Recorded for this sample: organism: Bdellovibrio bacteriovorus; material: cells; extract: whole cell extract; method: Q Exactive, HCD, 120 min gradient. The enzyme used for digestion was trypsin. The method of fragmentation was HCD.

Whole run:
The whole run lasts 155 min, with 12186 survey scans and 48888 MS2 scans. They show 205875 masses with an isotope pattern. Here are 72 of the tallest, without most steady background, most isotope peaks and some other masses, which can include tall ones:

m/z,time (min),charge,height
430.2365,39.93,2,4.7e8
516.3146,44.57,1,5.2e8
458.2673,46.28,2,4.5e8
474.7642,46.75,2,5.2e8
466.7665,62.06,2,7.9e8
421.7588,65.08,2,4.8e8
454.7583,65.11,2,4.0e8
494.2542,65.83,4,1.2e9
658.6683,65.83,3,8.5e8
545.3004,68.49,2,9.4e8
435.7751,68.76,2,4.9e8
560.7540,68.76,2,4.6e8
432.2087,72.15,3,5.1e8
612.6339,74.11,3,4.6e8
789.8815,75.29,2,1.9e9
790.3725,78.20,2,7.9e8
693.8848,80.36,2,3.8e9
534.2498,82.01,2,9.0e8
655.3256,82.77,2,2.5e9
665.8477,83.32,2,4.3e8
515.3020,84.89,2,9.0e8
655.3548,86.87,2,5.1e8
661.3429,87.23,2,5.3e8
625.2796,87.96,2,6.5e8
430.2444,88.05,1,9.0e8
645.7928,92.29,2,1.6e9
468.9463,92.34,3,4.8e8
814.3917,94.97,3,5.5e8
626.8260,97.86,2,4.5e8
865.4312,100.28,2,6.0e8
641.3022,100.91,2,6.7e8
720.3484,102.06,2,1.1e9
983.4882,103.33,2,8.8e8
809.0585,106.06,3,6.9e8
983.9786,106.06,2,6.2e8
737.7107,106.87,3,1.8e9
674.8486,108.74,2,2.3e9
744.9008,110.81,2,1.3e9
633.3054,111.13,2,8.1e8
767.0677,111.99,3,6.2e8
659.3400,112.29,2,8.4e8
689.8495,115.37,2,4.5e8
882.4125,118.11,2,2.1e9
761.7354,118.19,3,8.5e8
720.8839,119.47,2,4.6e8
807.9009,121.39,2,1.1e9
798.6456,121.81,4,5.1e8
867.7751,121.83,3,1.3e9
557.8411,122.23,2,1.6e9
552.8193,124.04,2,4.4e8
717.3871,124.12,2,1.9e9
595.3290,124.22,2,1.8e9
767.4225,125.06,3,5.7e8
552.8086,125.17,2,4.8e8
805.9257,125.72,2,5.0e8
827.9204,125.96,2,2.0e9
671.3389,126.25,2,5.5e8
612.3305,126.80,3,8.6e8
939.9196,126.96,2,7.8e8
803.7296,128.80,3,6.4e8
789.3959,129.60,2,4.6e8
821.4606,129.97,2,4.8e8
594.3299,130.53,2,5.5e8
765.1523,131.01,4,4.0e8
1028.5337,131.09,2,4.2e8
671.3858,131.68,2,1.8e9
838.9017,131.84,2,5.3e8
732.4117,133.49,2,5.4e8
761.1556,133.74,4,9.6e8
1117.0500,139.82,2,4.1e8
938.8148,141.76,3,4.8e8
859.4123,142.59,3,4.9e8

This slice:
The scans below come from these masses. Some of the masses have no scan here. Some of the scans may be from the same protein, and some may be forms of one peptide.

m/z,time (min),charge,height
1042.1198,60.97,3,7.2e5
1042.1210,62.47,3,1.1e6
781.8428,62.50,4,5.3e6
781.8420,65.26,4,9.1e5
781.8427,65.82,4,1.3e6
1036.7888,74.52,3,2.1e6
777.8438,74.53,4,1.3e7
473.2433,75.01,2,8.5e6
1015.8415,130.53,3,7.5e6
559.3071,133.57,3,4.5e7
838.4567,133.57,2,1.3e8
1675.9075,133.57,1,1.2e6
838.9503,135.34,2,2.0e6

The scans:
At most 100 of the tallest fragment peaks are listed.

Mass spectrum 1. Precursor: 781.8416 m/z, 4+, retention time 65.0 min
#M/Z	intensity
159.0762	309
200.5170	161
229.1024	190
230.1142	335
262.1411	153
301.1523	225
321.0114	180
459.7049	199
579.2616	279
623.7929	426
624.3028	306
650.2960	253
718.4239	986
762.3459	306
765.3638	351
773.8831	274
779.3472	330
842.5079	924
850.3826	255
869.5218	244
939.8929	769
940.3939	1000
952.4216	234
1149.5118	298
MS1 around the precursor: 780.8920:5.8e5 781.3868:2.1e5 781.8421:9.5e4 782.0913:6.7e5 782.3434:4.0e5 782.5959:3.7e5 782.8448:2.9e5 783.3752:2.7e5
Fragment annotation: 159.08 b2; 230.11 b3; 262.14 y2; 301.15 b4; 579.26 y5; 623.79 y12++; 650.30 y6; 779.35 y7; 850.38 y8; 939.89 b18++; 940.39 b18++ M+1; 1149.51 y11
Possible identities:
1) SAAAVDDHGPTTPHMDM[Oxidation]QPPTTAEASTEDK (low, 50%)
2) SAAAVDDHGPTTPHM[Oxidation]DMQPPTTAEASTEDK (low, 40%)
The doubt is over which residue is modified.
Source protein: Restriction endonuclease type I HsdR N-terminal domain-containing protein (Bd2673, Q6MJU5)

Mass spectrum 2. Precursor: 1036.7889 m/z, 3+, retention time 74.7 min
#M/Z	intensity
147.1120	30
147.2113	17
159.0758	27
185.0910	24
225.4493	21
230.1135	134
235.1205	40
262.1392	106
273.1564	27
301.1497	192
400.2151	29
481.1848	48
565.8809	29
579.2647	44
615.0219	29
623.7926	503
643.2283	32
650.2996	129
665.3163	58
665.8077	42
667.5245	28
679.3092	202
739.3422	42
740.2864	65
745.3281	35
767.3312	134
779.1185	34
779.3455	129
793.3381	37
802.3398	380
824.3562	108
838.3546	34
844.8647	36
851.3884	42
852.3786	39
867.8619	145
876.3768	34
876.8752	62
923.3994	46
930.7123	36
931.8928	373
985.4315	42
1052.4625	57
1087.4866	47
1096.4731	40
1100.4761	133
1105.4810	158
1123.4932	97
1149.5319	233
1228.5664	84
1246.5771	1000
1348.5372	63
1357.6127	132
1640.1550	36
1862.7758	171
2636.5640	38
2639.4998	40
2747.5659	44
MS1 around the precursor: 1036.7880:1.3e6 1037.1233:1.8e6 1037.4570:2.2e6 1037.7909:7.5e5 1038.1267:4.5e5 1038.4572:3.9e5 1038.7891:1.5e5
Fragment annotation: 147.11 y1; 159.08 b2; 230.11 b3; 235.12 internal PH; 262.14 y2; 273.16 a4; 301.15 b4; 400.22 b5; 481.18 internal PHMD; 579.26 y5; 623.79 y12++; 650.30 y6; 679.31 b14++; 740.29 internal PHMDMQ; 767.33 b8; 779.35 y7; 793.34 b16-H2O++; 802.34 b16++; 824.36 b9; 867.86 b17++; 876.38 y16++; 876.88 y16++ M+1; 931.89 b18++; 1052.46 y10; 1105.48 b12-H2O; 1123.49 b12; 1149.53 y11; 1228.57 y12-H2O; 1246.58 y12; 1357.61 b14; 1862.78 b18
Possible identities:
1) SAAAVDDHGPTTPHMDMQPPTTAEASTEDK (very high, 99%)
Source protein: Restriction endonuclease type I HsdR N-terminal domain-containing protein (Bd2673, Q6MJU5)

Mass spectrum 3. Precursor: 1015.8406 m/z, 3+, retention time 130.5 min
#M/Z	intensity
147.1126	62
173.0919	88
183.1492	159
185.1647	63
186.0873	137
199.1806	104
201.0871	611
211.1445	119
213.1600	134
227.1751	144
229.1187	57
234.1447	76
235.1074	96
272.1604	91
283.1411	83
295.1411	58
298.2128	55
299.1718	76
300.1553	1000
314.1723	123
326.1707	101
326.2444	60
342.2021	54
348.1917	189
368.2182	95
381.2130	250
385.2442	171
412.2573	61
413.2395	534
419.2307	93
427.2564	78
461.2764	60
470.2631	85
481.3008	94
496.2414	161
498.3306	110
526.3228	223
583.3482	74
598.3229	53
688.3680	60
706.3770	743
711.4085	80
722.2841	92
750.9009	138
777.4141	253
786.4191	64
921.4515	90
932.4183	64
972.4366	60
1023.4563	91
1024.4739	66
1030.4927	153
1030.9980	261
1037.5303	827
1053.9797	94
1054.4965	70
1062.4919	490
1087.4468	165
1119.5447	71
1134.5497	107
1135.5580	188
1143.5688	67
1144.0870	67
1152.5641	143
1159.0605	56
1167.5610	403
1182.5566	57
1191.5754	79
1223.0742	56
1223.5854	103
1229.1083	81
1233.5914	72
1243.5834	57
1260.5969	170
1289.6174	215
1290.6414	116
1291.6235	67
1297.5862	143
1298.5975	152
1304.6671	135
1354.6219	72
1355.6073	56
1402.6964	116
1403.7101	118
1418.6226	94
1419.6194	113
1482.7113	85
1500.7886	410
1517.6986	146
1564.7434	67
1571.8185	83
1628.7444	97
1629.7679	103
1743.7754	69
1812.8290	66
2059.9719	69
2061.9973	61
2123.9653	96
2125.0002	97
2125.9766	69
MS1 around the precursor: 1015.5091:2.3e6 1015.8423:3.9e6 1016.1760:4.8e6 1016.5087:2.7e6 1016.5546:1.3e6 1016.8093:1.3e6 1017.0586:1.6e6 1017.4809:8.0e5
Fragment annotation: none
Possible identities: no confident match

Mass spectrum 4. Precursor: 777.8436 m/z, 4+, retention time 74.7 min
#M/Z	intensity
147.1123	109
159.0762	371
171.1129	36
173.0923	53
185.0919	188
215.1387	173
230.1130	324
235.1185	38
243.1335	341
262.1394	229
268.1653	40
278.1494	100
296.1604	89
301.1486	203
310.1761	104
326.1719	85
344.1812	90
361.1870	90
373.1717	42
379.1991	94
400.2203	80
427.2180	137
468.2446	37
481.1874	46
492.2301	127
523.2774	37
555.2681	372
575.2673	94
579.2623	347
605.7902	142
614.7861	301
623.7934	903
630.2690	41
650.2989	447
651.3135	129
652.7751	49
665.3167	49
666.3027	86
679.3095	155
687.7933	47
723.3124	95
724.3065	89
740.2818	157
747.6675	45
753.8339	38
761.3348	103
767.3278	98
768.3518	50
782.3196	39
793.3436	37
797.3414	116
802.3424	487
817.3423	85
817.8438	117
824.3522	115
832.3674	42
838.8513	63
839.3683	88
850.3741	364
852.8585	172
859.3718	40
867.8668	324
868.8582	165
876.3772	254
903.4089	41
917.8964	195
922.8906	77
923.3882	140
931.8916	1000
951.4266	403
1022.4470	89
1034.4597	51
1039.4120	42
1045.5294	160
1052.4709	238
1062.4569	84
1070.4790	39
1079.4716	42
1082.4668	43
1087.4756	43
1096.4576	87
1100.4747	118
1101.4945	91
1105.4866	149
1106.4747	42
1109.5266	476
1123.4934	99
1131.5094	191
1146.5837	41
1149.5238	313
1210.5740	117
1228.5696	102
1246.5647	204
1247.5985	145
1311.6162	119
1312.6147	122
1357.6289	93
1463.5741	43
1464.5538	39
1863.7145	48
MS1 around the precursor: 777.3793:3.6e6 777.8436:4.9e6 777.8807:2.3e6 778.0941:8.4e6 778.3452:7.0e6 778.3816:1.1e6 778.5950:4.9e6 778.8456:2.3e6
Same neutral mass as scan 2, at another charge and at about the same time. Recurring here: scan 2's y2, y5, y6, y10, y11, y12, y12++ and y16++.
Fragment annotation: 147.11 y1; 159.08 b2; 171.11 internal AV; 173.09 internal TA; 230.11 b3; 235.12 internal PH; 262.14 y2; 278.15 internal PPT-H2O; 296.16 internal PPT; 301.15 b4; 373.17 y3-H2O; 400.22 b5; 468.24 internal PPTTA; 481.19 internal PHMD; 492.23 y4; 575.27 y11++; 579.26 y5; 614.79 y12-H2O++; 623.79 y12++; 630.27 b7; 650.30 y6; 679.31 b14++; 740.28 internal PHMDMQ; 761.33 y7-H2O; 767.33 b8; 793.34 b16-H2O++; 802.34 b16++; 824.35 b9; 832.37 y8-H2O; 850.37 y8; 867.87 b17++; 876.38 y16++; 922.89 b18-H2O++; 923.39 b18-NH3++; 931.89 b18++; 951.43 y9; 1022.45 b11; 1034.46 y10-H2O; 1052.47 y10; 1079.47 b21++; 1105.49 b12-H2O; 1123.49 b12; 1131.51 y11-H2O; 1149.52 y11; 1228.57 y12-H2O; 1246.56 y12
Possible identities:
1) SAAAVDDHGPTTPHMDMQPPTTAEASTEDK (very high, 99%)
Source protein: Restriction endonuclease type I HsdR N-terminal domain-containing protein (Bd2673, Q6MJU5)

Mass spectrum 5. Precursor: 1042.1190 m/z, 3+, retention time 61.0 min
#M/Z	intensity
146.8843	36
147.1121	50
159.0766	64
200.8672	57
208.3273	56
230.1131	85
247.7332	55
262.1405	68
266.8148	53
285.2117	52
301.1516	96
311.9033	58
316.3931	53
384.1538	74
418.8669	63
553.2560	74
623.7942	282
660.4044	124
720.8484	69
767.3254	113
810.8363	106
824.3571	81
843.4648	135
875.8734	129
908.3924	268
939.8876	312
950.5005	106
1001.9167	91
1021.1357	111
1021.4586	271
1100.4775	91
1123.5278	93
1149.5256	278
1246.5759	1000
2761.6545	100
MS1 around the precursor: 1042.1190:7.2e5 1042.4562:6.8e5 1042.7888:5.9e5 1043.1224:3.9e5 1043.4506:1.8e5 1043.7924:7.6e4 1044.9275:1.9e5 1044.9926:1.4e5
Relative to scan 4, the neutral mass is about 15.99 Da heavier. Shared peaks include that scan's b4, b8, b9, y1, y2, y11, y12 and y12++. Moved by the same mass, divided by the ion's charge: scan 4's b17++ to 875.87, b18++ to 939.89.
Fragment annotation: 147.11 y1; 159.08 b2; 230.11 b3; 262.14 y2; 301.15 b4; 553.26 b12-H2O++; 623.79 y12++; 767.33 b8; 824.36 b9; 875.87 b17++; 939.89 b18++; 1149.53 y11; 1246.58 y12
Possible identities:
1) SAAAVDDHGPTTPHM[Oxidation]DMQPPTTAEASTEDK (low, 55%)
2) SAAAVDDHGPTTPHMDM[Oxidation]QPPTTAEASTEDK (very low, 35%)
The doubt is over which residue is modified.
Source protein: Restriction endonuclease type I HsdR N-terminal domain-containing protein (Bd2673, Q6MJU5)

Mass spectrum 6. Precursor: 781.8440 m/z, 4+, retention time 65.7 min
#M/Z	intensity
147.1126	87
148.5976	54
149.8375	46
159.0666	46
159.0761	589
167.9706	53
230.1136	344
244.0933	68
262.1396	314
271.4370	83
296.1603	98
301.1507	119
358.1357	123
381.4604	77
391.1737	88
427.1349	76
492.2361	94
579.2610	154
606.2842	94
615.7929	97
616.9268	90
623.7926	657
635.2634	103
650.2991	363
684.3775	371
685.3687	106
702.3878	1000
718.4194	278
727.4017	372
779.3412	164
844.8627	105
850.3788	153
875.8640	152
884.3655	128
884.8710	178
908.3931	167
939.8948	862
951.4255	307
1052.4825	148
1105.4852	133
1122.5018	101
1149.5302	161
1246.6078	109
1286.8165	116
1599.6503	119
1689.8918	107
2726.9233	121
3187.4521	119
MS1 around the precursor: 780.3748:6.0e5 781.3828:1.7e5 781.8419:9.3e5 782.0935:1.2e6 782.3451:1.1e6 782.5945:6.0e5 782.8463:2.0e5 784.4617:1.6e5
Relative to scan 4, the neutral mass is about 16.00 Da heavier. Recurring here: that scan's y2, y5, y6, y8, y9, y10, y11 and y12++. Moved by the same mass, divided by the ion's charge: that scan's b17++ to 875.86, b18++ to 939.89, y16++ to 884.37.
Fragment annotation: 147.11 y1; 159.08 b2; 230.11 b3; 262.14 y2; 296.16 internal PPT; 301.15 b4; 579.26 y5; 623.79 y12++; 650.30 y6; 779.34 y7; 850.38 y8; 875.86 b17++; 884.37 y16++; 884.87 y16++ M+1; 939.89 b18++; 951.43 y9; 1052.48 y10; 1105.49 b12-H2O; 1149.53 y11
Possible identities:
1) SAAAVDDHGPTTPHM[Oxidation]DMQPPTTAEASTEDK (low, 55%)
2) SAAAVDDHGPTTPHMDM[Oxidation]QPPTTAEASTEDK (low, 40%)
The doubt is over which residue is modified.
Source protein: Restriction endonuclease type I HsdR N-terminal domain-containing protein (Bd2673, Q6MJU5)

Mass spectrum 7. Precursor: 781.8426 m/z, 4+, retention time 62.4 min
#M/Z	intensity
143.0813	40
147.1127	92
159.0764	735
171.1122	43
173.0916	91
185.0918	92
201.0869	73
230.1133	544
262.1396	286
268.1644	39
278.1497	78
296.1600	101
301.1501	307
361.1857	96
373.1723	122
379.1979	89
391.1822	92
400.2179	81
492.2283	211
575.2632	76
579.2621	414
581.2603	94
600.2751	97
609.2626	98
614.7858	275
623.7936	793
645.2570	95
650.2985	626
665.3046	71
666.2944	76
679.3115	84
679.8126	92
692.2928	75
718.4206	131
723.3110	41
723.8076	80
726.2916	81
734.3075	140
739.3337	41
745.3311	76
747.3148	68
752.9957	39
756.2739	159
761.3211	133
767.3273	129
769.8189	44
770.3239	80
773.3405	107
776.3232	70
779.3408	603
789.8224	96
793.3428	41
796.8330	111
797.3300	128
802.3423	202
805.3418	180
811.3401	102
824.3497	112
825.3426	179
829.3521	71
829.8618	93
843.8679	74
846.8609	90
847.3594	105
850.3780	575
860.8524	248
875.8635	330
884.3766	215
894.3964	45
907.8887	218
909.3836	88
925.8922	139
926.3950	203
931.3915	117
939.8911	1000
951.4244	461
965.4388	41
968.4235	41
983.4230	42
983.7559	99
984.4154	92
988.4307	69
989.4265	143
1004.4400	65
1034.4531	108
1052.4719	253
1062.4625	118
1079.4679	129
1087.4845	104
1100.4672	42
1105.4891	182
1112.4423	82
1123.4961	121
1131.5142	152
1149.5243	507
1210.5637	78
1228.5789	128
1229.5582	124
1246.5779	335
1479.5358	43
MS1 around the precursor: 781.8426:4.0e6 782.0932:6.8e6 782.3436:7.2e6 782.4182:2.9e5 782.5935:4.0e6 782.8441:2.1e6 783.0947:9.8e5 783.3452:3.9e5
Compared with scan 4, the neutral mass is about 16.00 Da heavier. Recurring here: scan 4's y6, y8, y9, y10, y11, y11++, y12 and y12++. Shifted by that mass, divided by the ion's charge: that scan's b17++ to 875.86, b18++ to 939.89, y16++ to 884.38.
Fragment annotation: 143.08 internal AA; 147.11 y1; 159.08 b2; 171.11 internal AV; 173.09 internal TA; 201.09 internal AE; 230.11 b3; 262.14 y2; 278.15 internal PPT-H2O; 296.16 internal PPT; 301.15 b4; 373.17 y3-H2O; 391.18 y3; 400.22 b5; 492.23 y4; 575.26 y11++; 579.26 y5; 614.79 y12-H2O++; 623.79 y12++; 650.30 y6; 665.30 internal PTTPHM; 679.31 b14++; 679.81 b14++ M+1; 739.33 a8; 767.33 b8; 779.34 y7; 793.34 b16-H2O++; 802.34 b16++; 824.35 b9; 850.38 y8; 875.86 b17++; 884.38 y16++; 939.89 b18++; 951.42 y9; 989.43 y28+++; 1004.44 b11-H2O; 1034.45 y10-H2O; 1052.47 y10; 1105.49 b12-H2O; 1123.50 b12; 1131.51 y11-H2O; 1149.52 y11; 1228.58 y12-H2O; 1229.56 y12-NH3; 1246.58 y12
Possible identities:
1) SAAAVDDHGPTTPHMDM[Oxidation]QPPTTAEASTEDK (high, 90%)
2) SAAAVDDHGPTTPHM[Oxidation]DMQPPTTAEASTEDK (very low, 5%)
The doubt is over which residue is modified.
Source protein: Restriction endonuclease type I HsdR N-terminal domain-containing protein (Bd2673, Q6MJU5)

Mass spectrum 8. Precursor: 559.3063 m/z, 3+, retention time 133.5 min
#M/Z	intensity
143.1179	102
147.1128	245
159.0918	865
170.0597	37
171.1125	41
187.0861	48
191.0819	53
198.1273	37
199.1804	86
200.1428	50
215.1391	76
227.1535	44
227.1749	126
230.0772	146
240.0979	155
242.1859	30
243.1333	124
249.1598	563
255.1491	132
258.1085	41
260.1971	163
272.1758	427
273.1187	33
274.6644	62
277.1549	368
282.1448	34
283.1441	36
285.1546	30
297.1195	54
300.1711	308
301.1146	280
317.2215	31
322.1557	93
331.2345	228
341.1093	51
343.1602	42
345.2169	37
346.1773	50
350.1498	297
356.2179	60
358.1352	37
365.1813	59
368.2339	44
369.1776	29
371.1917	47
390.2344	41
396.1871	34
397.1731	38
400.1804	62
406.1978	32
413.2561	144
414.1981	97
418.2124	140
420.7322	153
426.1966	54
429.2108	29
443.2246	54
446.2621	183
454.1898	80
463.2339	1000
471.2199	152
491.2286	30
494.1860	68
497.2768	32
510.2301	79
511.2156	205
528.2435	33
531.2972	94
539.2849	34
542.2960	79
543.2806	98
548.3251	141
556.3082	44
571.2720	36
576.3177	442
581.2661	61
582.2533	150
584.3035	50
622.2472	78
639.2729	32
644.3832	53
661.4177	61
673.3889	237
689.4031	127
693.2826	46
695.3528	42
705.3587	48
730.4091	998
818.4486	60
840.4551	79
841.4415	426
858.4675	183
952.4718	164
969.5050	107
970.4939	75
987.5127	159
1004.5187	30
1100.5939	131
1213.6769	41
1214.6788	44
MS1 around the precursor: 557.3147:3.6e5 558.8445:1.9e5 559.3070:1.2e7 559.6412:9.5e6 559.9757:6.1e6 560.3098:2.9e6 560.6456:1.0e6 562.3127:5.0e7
Fragment annotation: 143.12 internal GL-CO; 147.11 y1; 159.09 W immonium; 171.11 internal GL; 199.18 internal LL-CO; 215.14 internal LE-CO; 227.17 internal LL; 230.08 internal ND; 240.10 internal EQ-H2O; 242.19 y2-H2O; 243.13 internal LE; 249.16 a2; 258.11 internal EQ; 260.20 y2; 272.18 internal WL-CO; 277.15 b2; 285.15 internal GLN; 300.17 internal WL; 301.11 internal NDA; 322.16 internal YW-CO; 331.23 y3; 343.16 internal LND; 350.15 internal YW; 356.22 internal LLE; 371.19 internal LEQ; 400.18 internal GLND; 413.26 internal WLL; 414.20 internal LNDA; 420.73 y8-H2O++; 446.26 y4; 463.23 b3; 542.30 y5-H2O; 543.28 y5-NH3; 548.33 a4; 576.32 b4; 673.39 y6; 689.40 b5; 730.41 y7; 818.45 b6; 840.46 y8-H2O; 841.44 y8-NH3; 858.47 y8; 969.51 y9-H2O; 970.49 y9-NH3; 987.51 y9; 1100.59 y10; 1213.68 y11; 1214.68 y11 M+1
Possible identities:
1) LYWLLEQGLNDAIK (very high, 99%)
Source protein: Restriction endonuclease type I HsdR N-terminal domain-containing protein (Bd2673, Q6MJU5)

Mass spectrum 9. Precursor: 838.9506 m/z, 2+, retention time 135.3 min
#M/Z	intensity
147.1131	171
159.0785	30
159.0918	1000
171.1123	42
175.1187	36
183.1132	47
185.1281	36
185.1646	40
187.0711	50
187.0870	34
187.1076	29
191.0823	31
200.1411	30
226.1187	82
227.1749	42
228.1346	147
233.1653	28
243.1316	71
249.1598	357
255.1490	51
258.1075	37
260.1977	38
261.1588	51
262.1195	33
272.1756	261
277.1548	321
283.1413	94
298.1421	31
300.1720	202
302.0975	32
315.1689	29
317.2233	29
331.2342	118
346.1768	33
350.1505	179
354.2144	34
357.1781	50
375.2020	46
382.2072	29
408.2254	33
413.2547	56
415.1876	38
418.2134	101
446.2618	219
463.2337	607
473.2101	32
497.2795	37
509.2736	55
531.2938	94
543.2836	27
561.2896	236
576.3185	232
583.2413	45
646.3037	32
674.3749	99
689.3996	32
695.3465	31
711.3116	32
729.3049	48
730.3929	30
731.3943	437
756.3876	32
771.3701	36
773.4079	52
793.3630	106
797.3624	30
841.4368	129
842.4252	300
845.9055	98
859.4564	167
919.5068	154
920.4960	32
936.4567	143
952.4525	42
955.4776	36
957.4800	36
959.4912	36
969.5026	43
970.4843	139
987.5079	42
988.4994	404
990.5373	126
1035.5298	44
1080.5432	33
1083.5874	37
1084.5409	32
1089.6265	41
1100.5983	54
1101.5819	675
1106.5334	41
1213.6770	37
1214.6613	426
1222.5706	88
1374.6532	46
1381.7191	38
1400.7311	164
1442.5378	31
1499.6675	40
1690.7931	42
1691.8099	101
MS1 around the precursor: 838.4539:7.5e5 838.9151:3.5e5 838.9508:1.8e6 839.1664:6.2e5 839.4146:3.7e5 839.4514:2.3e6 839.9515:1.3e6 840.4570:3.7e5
Compared with scan 8, this peptide measures about 0.99 Da heavier. The peaks in common include scan 8's b2, b3, b4, b5, y1, y2, y3 and y4. Moved by the same mass: scan 8's y6 to 674.37, y7 to 731.39, y8 to 859.46, y9 to 988.50, y10 to 1101.58.
Fragment annotation: 147.11 y1; 159.08 internal DA-CO; 159.09 W immonium; 171.11 internal GL; 185.13 internal AI; 187.07 internal DA; 227.17 internal LL; 249.16 a2; 258.11 internal EQ; 260.20 y2; 272.18 internal WL-CO; 277.15 b2; 300.17 internal WL; 302.10 internal N[Deamidated]DA; 331.23 y3; 350.15 internal YW; 413.25 internal WLL; 446.26 y4; 463.23 b3; 543.28 y5-H2O; 561.29 y5; 576.32 b4; 674.37 y6; 689.40 b5; 731.39 y7; 773.41 y13-H2O++; 841.44 y8-H2O; 842.43 y8-NH3; 859.46 y8; 970.48 y9-H2O; 988.50 y9; 1101.58 y10; 1214.66 y11; 1400.73 y12
Possible identities:
1) LYWLLEQGLN[Deamidated]DAIK (very high, 99%)
Source protein: Restriction endonuclease type I HsdR N-terminal domain-containing protein (Bd2673, Q6MJU5)

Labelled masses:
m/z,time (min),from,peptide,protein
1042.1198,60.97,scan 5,SAAAVDDHGPTTPHM[Oxidation]DMQPPTTAEASTEDK (site uncertain),Restriction endonuclease type I HsdR N-terminal domain-containing protein (Q6MJU5)
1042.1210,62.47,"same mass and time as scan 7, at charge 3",SAAAVDDHGPTTPHMDM[Oxidation]QPPTTAEASTEDK (site uncertain),Restriction endonuclease type I HsdR N-terminal domain-containing protein (Q6MJU5)
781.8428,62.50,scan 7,SAAAVDDHGPTTPHMDM[Oxidation]QPPTTAEASTEDK (site uncertain),Restriction endonuclease type I HsdR N-terminal domain-containing protein (Q6MJU5)
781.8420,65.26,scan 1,SAAAVDDHGPTTPHMDM[Oxidation]QPPTTAEASTEDK (site uncertain),Restriction endonuclease type I HsdR N-terminal domain-containing protein (Q6MJU5)
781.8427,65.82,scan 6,SAAAVDDHGPTTPHM[Oxidation]DMQPPTTAEASTEDK (site uncertain),Restriction endonuclease type I HsdR N-terminal domain-containing protein (Q6MJU5)
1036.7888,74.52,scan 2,SAAAVDDHGPTTPHMDMQPPTTAEASTEDK,Restriction endonuclease type I HsdR N-terminal domain-containing protein (Q6MJU5)
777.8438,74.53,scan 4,SAAAVDDHGPTTPHMDMQPPTTAEASTEDK,Restriction endonuclease type I HsdR N-terminal domain-containing protein (Q6MJU5)
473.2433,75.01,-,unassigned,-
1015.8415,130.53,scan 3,unassigned,-
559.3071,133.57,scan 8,LYWLLEQGLNDAIK,Restriction endonuclease type I HsdR N-terminal domain-containing protein (Q6MJU5)
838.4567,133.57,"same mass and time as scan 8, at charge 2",LYWLLEQGLNDAIK,Restriction endonuclease type I HsdR N-terminal domain-containing protein (Q6MJU5)
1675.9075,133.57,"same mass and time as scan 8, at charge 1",LYWLLEQGLNDAIK,Restriction endonuclease type I HsdR N-terminal domain-containing protein (Q6MJU5)
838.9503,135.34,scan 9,LYWLLEQGLN[Deamidated]DAIK,Restriction endonuclease type I HsdR N-terminal domain-containing protein (Q6MJU5)

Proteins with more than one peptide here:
- Scans 1, 2, 4, 5, 6, 7, 8 and 9: 2 peptides of Restriction endonuclease type I HsdR N-terminal domain-containing protein (Bd2673, Q6MJU5). These scans cover residues 230-243 and 273-302 of its 305 residues.